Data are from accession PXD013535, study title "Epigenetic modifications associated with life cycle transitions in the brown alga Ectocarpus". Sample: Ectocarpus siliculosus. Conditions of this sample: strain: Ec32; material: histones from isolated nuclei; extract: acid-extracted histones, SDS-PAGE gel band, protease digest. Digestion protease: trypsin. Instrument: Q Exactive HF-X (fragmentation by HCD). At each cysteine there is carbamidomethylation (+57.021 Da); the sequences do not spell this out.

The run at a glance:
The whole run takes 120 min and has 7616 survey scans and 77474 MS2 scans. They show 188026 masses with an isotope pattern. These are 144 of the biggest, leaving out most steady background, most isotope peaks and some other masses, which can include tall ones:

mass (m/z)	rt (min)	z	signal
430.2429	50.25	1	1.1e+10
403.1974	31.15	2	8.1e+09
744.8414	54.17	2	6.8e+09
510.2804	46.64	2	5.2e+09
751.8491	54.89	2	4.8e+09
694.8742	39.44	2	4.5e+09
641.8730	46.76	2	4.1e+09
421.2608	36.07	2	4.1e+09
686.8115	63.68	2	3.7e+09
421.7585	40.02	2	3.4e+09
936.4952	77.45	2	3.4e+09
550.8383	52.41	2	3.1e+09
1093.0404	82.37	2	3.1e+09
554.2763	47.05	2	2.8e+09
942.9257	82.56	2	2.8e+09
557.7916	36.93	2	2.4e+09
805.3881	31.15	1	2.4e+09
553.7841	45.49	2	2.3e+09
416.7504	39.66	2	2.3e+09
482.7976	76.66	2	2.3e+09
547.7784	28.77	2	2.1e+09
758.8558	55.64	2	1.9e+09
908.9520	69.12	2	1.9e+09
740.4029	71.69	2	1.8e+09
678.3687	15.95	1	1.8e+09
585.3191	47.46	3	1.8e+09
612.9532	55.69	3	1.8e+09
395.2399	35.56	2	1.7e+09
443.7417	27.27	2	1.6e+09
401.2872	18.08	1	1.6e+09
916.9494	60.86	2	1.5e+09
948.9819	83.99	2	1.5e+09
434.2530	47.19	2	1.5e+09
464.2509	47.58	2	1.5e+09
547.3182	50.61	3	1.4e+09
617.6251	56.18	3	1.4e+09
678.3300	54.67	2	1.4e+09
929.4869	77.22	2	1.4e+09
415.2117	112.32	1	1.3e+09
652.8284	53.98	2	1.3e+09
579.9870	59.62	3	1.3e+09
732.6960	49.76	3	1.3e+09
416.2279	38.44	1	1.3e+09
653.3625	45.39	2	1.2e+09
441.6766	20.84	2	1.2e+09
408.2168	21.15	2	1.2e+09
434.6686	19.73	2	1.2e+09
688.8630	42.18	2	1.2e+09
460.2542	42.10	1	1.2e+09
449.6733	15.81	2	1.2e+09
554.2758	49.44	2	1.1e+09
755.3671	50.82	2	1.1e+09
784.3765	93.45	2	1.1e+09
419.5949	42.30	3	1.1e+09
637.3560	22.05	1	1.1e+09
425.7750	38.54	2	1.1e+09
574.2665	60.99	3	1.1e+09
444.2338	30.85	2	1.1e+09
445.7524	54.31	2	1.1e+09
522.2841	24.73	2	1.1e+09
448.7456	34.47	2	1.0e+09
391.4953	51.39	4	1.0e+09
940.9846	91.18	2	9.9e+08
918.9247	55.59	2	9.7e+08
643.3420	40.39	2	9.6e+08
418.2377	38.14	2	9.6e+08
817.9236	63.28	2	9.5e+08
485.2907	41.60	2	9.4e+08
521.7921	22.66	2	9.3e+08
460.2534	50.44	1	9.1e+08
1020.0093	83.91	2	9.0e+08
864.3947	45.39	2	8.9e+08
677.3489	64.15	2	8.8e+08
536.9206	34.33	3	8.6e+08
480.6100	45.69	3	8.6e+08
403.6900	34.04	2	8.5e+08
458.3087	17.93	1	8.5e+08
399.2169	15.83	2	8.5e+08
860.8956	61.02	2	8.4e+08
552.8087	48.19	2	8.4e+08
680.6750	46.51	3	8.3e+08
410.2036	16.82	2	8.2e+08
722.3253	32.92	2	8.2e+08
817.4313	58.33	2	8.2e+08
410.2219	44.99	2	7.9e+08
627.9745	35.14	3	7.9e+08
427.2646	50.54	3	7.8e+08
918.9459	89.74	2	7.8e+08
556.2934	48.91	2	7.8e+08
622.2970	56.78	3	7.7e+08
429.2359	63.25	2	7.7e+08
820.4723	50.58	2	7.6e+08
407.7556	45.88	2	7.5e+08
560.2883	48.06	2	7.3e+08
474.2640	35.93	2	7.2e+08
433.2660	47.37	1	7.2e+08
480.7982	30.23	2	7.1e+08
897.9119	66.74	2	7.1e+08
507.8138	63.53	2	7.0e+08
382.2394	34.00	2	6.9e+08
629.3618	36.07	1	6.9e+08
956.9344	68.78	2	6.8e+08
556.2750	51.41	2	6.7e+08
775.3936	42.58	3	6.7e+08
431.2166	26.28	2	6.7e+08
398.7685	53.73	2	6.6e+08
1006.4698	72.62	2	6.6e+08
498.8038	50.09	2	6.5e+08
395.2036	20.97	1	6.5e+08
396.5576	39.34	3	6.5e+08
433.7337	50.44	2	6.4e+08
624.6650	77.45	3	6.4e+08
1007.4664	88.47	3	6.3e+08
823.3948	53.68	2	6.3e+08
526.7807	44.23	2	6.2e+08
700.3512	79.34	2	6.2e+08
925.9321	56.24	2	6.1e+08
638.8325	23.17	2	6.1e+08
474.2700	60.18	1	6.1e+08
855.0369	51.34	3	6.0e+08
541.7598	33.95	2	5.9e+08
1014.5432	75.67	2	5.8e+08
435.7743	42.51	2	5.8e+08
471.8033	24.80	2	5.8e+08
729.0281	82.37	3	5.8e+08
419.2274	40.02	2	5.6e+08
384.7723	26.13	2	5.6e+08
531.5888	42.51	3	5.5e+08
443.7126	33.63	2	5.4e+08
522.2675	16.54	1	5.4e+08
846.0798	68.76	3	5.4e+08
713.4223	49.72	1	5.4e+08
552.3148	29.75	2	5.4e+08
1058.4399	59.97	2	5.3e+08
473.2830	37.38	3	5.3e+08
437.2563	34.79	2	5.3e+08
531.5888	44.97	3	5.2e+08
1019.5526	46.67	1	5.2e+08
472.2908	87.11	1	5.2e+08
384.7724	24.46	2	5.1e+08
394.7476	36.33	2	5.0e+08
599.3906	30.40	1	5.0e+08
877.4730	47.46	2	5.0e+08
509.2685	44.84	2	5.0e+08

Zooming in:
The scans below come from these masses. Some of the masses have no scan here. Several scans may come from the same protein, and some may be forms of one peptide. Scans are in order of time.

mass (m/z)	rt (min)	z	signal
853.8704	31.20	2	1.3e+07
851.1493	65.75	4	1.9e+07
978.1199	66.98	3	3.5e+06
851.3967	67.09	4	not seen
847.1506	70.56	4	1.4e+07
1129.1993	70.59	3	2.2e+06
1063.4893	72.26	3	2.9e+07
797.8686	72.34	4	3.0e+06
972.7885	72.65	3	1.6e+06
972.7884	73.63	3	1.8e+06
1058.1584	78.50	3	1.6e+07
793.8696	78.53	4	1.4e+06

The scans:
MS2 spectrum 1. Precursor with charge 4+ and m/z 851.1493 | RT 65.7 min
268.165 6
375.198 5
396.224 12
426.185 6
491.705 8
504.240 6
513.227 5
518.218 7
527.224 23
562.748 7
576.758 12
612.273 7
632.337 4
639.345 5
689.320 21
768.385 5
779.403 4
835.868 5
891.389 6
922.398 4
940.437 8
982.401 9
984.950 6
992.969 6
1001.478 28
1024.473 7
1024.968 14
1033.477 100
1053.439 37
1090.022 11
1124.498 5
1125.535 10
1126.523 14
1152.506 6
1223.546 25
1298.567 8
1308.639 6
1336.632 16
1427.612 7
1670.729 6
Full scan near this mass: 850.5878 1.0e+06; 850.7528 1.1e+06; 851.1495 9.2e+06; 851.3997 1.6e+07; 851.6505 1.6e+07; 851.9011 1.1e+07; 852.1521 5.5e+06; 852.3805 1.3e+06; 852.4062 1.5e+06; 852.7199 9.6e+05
Peptide call: GRGGSTGYDMAVALPGLQSGVEGDAEM(+15.99)FKENNK, fairly confident
Identified fragments: y3 (375.198), y4 (504.240), y5 (632.337), y6 (779.403), y9 (1126.523), y11 (1298.567), y12 (1427.612), y15 (1670.729), y15²⁺ (835.868), y18²⁺ (984.950), y19²⁺ (1033.477), y19³⁺ (689.320), y20²⁺ (1090.022), y21²⁺ (1125.535), b9²⁺ (426.185), b10 (982.401), b10²⁺ (491.705), b11 (1053.439), b11²⁺ (527.224), b12 (1152.506), b12²⁺ (576.758), b13 (1223.546), b13²⁺ (612.273), b14 (1336.632), y16-NH3²⁺ (891.389), y19-CH4SO²⁺ (1001.478), y19-H2O²⁺ (1024.473), y19-NH3²⁺ (1024.968), b11-H2O²⁺ (518.218), a14 (1308.639), internal-LPG (268.165), internal-PGLQ (396.224)

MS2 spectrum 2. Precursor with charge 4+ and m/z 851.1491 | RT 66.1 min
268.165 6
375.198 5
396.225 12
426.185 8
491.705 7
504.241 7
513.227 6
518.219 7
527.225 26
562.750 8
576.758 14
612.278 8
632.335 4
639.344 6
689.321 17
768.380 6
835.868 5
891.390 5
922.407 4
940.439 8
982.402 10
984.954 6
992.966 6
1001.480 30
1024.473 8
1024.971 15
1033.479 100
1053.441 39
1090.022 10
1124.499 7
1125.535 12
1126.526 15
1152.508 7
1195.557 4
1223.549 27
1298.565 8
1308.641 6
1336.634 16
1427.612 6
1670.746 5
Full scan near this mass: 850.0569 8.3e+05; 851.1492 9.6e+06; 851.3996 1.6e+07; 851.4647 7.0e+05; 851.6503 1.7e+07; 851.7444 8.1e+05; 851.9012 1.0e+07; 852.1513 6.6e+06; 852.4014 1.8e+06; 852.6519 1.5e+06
The same precursor as scan 1 and at about the same time. The peaks in common include scan 1's y12, y15, y15²⁺, y18²⁺, y19²⁺, y19³⁺, y20²⁺ and y21²⁺.
Peptide call: GRGGSTGYDMAVALPGLQSGVEGDAEM(+15.99)FKENNK, fairly confident
Identified fragments: y3 (375.198), y4 (504.241), y5 (632.335), y9 (1126.526), y11 (1298.565), y12 (1427.612), y15 (1670.746), y15²⁺ (835.868), y18²⁺ (984.954), y19²⁺ (1033.479), y19³⁺ (689.321), y20²⁺ (1090.022), y21²⁺ (1125.535), b9²⁺ (426.185), b10 (982.402), b10²⁺ (491.705), b11 (1053.441), b11²⁺ (527.225), b12 (1152.508), b12²⁺ (576.758), b13 (1223.549), b13²⁺ (612.278), b14 (1336.634), y16-NH3²⁺ (891.390), y19-CH4SO²⁺ (1001.480), y19-H2O²⁺ (1024.473), y19-NH3²⁺ (1024.971), b11-H2O²⁺ (518.219), a13 (1195.557), a14 (1308.641), internal-LPG (268.165), internal-PGLQ (396.225)

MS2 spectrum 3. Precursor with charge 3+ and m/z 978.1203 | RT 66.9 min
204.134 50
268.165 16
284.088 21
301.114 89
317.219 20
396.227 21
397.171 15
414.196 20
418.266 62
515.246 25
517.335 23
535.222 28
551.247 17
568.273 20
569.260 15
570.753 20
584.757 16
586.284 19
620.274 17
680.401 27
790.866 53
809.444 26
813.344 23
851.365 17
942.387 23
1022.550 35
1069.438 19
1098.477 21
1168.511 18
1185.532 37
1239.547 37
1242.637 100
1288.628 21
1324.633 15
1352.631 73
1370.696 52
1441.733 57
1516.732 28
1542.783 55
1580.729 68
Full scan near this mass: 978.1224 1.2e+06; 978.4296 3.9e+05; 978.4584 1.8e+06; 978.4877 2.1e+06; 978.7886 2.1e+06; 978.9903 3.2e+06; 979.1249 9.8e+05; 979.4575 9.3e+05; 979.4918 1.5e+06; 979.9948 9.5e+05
Peptide call: GRGGSTGYDM(+15.99)AVALPGLQSGVEGDAEM(+15.99)FK, fairly confident
Identified fragments: y7 (813.344), y8 (942.387), y10 (1098.477), y15 (1580.729), y15²⁺ (790.866), b9 (851.365), b11 (1069.438), b11²⁺ (535.222), b12 (1168.511), b12²⁺ (584.757), b13 (1239.547), b13²⁺ (620.274), b14 (1352.631), y15-CH4SO (1516.732), b14-CH4SO (1288.628), a14 (1324.633), internal-LPG (268.165), internal-PGLQ (396.227)
Apparently also in the isolation window: GNELTAQGYNVEYVTIGK/2 at m/z 978.49, with y2 (204.134), b3 (301.114), y3 (317.219), b4 (414.196), y4 (418.266), b5 (515.246), y5 (517.335), b6 (586.284), y6 (680.401), y7 (809.444), y9 (1022.550), y11 (1242.637), y12 (1370.696), y13 (1441.733), y14 (1542.783)

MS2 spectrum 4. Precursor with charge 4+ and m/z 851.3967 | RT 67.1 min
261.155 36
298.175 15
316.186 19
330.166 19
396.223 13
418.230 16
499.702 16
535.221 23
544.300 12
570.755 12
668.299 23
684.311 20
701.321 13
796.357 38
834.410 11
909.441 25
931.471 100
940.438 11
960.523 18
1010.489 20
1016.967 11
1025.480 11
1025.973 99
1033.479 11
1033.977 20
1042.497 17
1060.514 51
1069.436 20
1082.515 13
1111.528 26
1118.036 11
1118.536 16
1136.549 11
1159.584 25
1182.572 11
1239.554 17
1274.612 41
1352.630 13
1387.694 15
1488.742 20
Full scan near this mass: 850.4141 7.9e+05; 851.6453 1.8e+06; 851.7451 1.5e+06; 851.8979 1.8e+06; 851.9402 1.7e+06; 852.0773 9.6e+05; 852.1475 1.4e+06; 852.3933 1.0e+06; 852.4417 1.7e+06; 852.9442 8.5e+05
Relative to scan 3, this peptide measures about 470.22 Da heavier. Shared peaks include scan 3's b11, b11²⁺, b13 and b14. Moved by the same mass, divided by the ion's charge: scan 3's y15²⁺ to 1025.973 (y19²⁺ here).
Peptide call: GRGGSTGYDM(+15.99)AVALPGLQSGVEGDAEMFKEN(+0.98)NK, leaning; or GRGGSTGYDM(+15.99)AVALPGLQSGVEGDAEMFKENN(+0.98)K, doubtful; or GRGGSTGYDM(+15.99)AVALPGLQ(+0.98)SGVEGDAEMFKENNK, doubtful
Identified fragments under the best match: y2 (261.155), y19²⁺ (1025.973), y19³⁺ (684.311), y20²⁺ (1082.515), y21²⁺ (1118.036), b10²⁺ (499.702), b11 (1069.436), b11²⁺ (535.221), b13 (1239.554), b14 (1352.630), b22²⁺ (1060.514), y19-H2O²⁺ (1016.967), b14-NH3²⁺ (668.299), b19-NH3²⁺ (909.441), internal-PGLQ (396.223), y21²⁺ M+1 (1118.536)

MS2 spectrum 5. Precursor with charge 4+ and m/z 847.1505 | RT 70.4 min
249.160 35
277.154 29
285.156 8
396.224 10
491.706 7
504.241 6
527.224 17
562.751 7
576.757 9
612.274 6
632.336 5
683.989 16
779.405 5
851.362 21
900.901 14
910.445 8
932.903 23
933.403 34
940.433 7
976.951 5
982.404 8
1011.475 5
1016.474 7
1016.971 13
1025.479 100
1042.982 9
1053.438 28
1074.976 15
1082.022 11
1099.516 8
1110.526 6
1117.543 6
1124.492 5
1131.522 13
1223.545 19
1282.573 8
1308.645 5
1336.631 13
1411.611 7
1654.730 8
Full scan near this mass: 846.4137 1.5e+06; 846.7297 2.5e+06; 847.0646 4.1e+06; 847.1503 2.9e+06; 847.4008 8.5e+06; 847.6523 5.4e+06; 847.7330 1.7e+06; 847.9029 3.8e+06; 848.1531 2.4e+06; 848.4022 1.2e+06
Compared with scan 2, the neutral mass is about 15.99 Da lighter. Recurring here: scan 2's b11, b11²⁺, b12²⁺, b13, b13²⁺, b14, y4 and y5. Moved by the same mass, divided by the ion's charge: that scan's y9 to 1110.526, y11 to 1282.573, y12 to 1411.611, y15 to 1654.730, y18²⁺ to 976.951.
Peptide call: GRGGSTGYDMAVALPGLQSGVEGDAEMFKENNK, fairly confident
Identified fragments: y4 (504.241), y5 (632.336), y6 (779.405), y7 (910.445), y9 (1110.526), y11 (1282.573), y12 (1411.611), y15 (1654.730), y18²⁺ (976.951), y19²⁺ (1025.479), y19³⁺ (683.989), y20²⁺ (1082.022), y21²⁺ (1117.543), b9 (851.362), b10 (982.404), b10²⁺ (491.706), b11 (1053.438), b11²⁺ (527.224), b12²⁺ (576.757), b13 (1223.545), b13²⁺ (612.274), b14 (1336.631), y19-H2O²⁺ (1016.474), y19-NH3²⁺ (1016.971), internal-PGLQ (396.224)

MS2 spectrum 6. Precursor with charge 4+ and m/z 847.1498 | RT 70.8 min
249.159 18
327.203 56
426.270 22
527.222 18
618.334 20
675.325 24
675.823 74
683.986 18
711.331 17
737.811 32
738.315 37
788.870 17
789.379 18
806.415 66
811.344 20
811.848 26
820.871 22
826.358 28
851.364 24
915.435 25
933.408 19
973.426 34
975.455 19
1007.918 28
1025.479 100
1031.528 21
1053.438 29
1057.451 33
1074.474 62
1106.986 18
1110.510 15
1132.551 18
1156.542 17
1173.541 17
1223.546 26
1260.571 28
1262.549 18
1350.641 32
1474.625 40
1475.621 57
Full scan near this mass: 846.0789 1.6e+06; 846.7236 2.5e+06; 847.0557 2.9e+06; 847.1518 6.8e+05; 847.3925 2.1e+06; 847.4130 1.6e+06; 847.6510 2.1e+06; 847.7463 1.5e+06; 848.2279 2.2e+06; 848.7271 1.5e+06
Same precursor as scan 5 and at about the same time. The peaks in common include that scan's b9, b11, b11²⁺, b13, y9, y19²⁺ and y19³⁺.
Peptide call: GRGGSTGYDMAVALPGLQSGVEGDAEMFKENNK, tentative
Identified fragments: y9 (1110.510), y19²⁺ (1025.479), y19³⁺ (683.986), b9 (851.364), b11 (1053.438), b11²⁺ (527.222), b13 (1223.546)

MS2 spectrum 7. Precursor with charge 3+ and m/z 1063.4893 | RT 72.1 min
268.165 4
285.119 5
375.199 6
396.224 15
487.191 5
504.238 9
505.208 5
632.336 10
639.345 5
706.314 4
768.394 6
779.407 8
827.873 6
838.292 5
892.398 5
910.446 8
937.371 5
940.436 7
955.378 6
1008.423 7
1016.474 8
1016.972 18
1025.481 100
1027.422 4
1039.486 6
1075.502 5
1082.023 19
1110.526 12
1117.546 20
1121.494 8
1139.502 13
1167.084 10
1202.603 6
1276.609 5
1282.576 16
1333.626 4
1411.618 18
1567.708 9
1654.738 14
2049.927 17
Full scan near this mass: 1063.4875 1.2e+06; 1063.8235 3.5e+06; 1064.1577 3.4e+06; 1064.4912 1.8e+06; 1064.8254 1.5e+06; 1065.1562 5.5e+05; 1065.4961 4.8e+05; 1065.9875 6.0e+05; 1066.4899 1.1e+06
Against scan 2, this peptide measures about 213.12 Da lighter. Shared peaks include that scan's y3, y4 and y5.
Peptide call: GGSTGYDM(+15.99)AVALPGLQSGVEGDAEMFKENNK, confident
Identified fragments: y3 (375.199), y4 (504.238), y5 (632.336), y6 (779.407), y7 (910.446), y8 (1039.486), y9 (1110.526), y11 (1282.576), y12 (1411.618), y12²⁺ (706.314), y14 (1567.708), y15 (1654.738), y15²⁺ (827.873), y19²⁺ (1025.481), y20²⁺ (1082.023), y21²⁺ (1117.546), y22²⁺ (1167.084), y23²⁺ (1202.603), y25²⁺ (1333.626), b10 (955.378), b12 (1139.502), y19-H2O²⁺ (1016.474), y19-NH3²⁺ (1016.972), b4-H2O (285.119), b6-H2O (505.208), b10-H2O (937.371), b12-CH4SO (1075.502), b12-H2O (1121.494), internal-LPG (268.165), internal-PGLQ (396.224)

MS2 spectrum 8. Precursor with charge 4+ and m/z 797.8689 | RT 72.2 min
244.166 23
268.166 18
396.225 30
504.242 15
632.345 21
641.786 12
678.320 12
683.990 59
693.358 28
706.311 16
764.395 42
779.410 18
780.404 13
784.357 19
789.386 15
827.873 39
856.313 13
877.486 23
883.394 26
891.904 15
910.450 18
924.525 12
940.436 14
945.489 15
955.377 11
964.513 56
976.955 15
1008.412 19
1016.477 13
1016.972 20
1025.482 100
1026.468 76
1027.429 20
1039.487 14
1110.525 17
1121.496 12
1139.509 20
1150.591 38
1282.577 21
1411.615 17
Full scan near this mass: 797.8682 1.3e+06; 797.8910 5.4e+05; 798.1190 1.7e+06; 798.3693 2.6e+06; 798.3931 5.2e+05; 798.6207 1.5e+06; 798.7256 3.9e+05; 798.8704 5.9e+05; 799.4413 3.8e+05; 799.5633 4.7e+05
Same neutral mass as scan 7, in a different charge state and at about the same time. Shared peaks include scan 7's y7, y8, y9, y11, y12, y12²⁺, y15²⁺ and y19²⁺.
Peptide call: GGSTGYDM(+15.99)AVALPGLQSGVEGDAEMFKENNK, confident
Identified fragments: y4 (504.242), y6 (779.410), y7 (910.450), y8 (1039.487), y9 (1110.525), y11 (1282.577), y11²⁺ (641.786), y12 (1411.615), y12²⁺ (706.311), y14²⁺ (784.357), y15²⁺ (827.873), y16²⁺ (891.904), y18²⁺ (976.955), y19²⁺ (1025.482), y19³⁺ (683.990), b9 (856.313), b10 (955.377), b12 (1139.509), y16-NH3²⁺ (883.394), y19-H2O²⁺ (1016.477), y19-NH3²⁺ (1016.972), b11-H2O (1008.412), b12-H2O (1121.496), internal-LPG (268.166), internal-PGLQ (396.225)

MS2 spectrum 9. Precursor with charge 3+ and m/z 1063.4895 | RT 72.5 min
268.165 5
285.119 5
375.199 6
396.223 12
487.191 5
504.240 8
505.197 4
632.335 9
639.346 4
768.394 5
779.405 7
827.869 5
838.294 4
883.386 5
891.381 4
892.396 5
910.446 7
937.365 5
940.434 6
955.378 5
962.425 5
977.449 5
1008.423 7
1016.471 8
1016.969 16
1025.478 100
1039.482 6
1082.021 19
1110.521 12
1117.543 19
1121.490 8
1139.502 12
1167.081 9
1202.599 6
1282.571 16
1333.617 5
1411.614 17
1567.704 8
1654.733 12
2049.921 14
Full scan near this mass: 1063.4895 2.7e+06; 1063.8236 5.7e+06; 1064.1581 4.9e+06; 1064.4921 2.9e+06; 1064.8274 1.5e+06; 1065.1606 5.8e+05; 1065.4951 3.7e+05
The same neutral mass as scan 8, at another charge and at about the same time. The peaks in common include that scan's y6, y7, y8, y9, y11, y12, y15²⁺ and y19²⁺.
Peptide call: GGSTGYDM(+15.99)AVALPGLQSGVEGDAEMFKENNK, confident
Identified fragments: y3 (375.199), y4 (504.240), y5 (632.335), y6 (779.405), y7 (910.446), y8 (1039.482), y9 (1110.521), y11 (1282.571), y12 (1411.614), y14 (1567.704), y15 (1654.733), y15²⁺ (827.869), y19²⁺ (1025.478), y20²⁺ (1082.021), y21²⁺ (1117.543), y22²⁺ (1167.081), y23²⁺ (1202.599), y25²⁺ (1333.617), b10 (955.378), b12 (1139.502), y16-NH3²⁺ (883.386), y19-H2O²⁺ (1016.471), y19-NH3²⁺ (1016.969), b4-H2O (285.119), b6-H2O (505.197), b9-H2O (838.294), b10-CH4SO (891.381), b10-H2O (937.365), b11-CH4SO (962.425), b12-H2O (1121.490), internal-LPG (268.165), internal-PGLQ (396.223)

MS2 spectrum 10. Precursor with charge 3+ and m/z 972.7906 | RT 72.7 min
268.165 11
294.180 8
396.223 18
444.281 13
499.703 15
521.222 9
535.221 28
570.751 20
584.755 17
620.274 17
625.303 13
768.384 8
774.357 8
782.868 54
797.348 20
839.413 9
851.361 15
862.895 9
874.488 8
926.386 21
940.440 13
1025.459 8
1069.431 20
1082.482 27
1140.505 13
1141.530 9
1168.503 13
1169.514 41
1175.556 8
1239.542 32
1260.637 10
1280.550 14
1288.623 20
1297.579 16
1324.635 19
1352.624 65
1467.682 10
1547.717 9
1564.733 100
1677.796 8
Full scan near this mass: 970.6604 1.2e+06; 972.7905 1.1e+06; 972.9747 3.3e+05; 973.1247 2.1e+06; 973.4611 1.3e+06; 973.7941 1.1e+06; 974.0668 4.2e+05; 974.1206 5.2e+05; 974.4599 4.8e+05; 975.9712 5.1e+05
Against scan 3, this peptide measures about 15.99 Da lighter. Shared peaks include scan 3's b9, b11, b11²⁺, b12, b12²⁺, b13, b13²⁺ and b14. Moved by the same mass, divided by the ion's charge: scan 3's y7 to 797.348, y8 to 926.386, y10 to 1082.482, y15 to 1564.733, y15²⁺ to 782.868.
Peptide call: GRGGSTGYDM(+15.99)AVALPGLQSGVEGDAEMFK, confident
Identified fragments: y2 (294.180), y5 (625.303), y7 (797.348), y8 (926.386), y9 (1025.459), y10 (1082.482), y11 (1169.514), y12 (1297.579), y14 (1467.682), y15 (1564.733), y15²⁺ (782.868), y16²⁺ (839.413), b9 (851.361), b10²⁺ (499.703), b11 (1069.431), b11²⁺ (535.221), b12 (1168.503), b12²⁺ (584.755), b13 (1239.542), b13²⁺ (620.274), b14 (1352.624), y12-NH3 (1280.550), y15-NH3²⁺ (774.357), b14-CH4SO (1288.623), a12 (1140.505), a14 (1324.635), internal-LPG (268.165), internal-PGLQ (396.223)

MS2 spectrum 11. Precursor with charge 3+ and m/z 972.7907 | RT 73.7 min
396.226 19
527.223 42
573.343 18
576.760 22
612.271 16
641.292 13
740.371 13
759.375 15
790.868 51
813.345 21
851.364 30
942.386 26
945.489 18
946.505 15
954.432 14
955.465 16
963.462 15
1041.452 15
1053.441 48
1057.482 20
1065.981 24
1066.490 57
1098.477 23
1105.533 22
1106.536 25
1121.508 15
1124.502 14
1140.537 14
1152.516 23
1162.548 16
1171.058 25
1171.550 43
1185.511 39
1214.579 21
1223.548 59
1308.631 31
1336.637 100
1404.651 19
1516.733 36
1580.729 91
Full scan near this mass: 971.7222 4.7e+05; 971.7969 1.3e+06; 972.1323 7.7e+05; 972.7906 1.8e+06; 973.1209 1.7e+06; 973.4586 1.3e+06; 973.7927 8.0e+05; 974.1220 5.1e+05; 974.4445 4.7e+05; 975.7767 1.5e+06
Compared with scan 3, this peptide measures about 15.99 Da lighter. Shared peaks include that scan's b9, y7, y8, y10, y15 and y15²⁺. Moved by the same mass, divided by the ion's charge: scan 3's b11 to 1053.441, b11²⁺ to 527.223, b12 to 1152.516, b12²⁺ to 576.760, b13 to 1223.548.
Peptide call: GRGGSTGYDMAVALPGLQSGVEGDAEM(+15.99)FK, fairly confident
Identified fragments: y5 (641.292), y7 (813.345), y8 (942.386), y9 (1041.452), y10 (1098.477), y11 (1185.511), y15 (1580.729), y15²⁺ (790.868), b9 (851.364), b11 (1053.441), b11²⁺ (527.223), b12 (1152.516), b12²⁺ (576.760), b13 (1223.548), b13²⁺ (612.271), b14 (1336.637), y11-CH4SO (1121.508), y15-CH4SO (1516.733), a14 (1308.631), internal-PGLQ (396.226)

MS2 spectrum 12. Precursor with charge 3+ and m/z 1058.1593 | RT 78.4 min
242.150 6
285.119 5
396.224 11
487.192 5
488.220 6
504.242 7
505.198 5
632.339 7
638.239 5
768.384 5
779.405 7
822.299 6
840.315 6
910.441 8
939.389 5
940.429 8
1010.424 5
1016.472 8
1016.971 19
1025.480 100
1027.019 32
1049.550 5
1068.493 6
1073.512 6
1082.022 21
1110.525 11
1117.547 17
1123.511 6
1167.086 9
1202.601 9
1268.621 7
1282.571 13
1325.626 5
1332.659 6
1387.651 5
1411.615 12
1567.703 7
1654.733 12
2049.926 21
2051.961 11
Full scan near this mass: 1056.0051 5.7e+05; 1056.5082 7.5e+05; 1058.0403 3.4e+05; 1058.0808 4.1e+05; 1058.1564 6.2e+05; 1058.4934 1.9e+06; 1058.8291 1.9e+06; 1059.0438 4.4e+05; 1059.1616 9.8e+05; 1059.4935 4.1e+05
Relative to scan 7, this peptide measures about 15.99 Da lighter. The peaks in common include scan 7's y12, y14, y15, y19²⁺, y20²⁺, y21²⁺, y22²⁺ and y23²⁺. Moved by the same mass, divided by the ion's charge: scan 7's b10 to 939.389, b12 to 1123.511, y25²⁺ to 1325.626.
Peptide call: GGSTGYDMAVALPGLQSGVEGDAEMFKENNK, confident
Identified fragments: y4 (504.242), y5 (632.339), y6 (779.405), y7 (910.441), y9 (1110.525), y11 (1282.571), y12 (1411.615), y14 (1567.703), y15 (1654.733), y19²⁺ (1025.480), y20²⁺ (1082.022), y21²⁺ (1117.547), y22²⁺ (1167.086), y23²⁺ (1202.601), y25²⁺ (1325.626), b7 (638.239), b9 (840.315), b10 (939.389), b11 (1010.424), b12 (1123.511), y19-H2O²⁺ (1016.472), y19-NH3²⁺ (1016.971), y20-NH3²⁺ (1073.512), b4-H2O (285.119), b6-H2O (505.198), b9-H2O (822.299), internal-LQ (242.150), internal-PGLQ (396.224)

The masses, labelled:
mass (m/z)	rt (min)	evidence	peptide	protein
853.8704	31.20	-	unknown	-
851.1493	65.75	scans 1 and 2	GRGGSTGYDMAVALPGLQSGVEGDAEM(+15.99)FKENNK	PsbO
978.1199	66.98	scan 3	GRGGSTGYDM(+15.99)AVALPGLQSGVEGDAEM(+15.99)FK	PsbO
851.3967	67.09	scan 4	GRGGSTGYDM(+15.99)AVALPGLQSGVEGDAEMFKEN(+0.98)NK (site uncertain)	PsbO
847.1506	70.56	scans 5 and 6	GRGGSTGYDMAVALPGLQSGVEGDAEMFKENNK	PsbO
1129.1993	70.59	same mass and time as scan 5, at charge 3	GRGGSTGYDMAVALPGLQSGVEGDAEMFKENNK	PsbO
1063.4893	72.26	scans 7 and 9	GGSTGYDM(+15.99)AVALPGLQSGVEGDAEMFKENNK	PsbO
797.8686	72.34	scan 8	GGSTGYDM(+15.99)AVALPGLQSGVEGDAEMFKENNK	PsbO
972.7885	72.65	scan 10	GRGGSTGYDM(+15.99)AVALPGLQSGVEGDAEMFK	PsbO
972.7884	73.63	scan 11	GRGGSTGYDMAVALPGLQSGVEGDAEM(+15.99)FK	PsbO
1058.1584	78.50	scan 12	GGSTGYDMAVALPGLQSGVEGDAEMFKENNK	PsbO
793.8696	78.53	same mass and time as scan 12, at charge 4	GGSTGYDMAVALPGLQSGVEGDAEMFKENNK	PsbO

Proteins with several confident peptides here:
- Scans 1, 2, 3, 4, 5, 7, 8, 9, 10, 11 and 12: 3 peptides of Manganese stabilising protein (PsbO, D8LG03). These scans cover residues 237-269 of its 325 residues. Scan 6 may belong here too.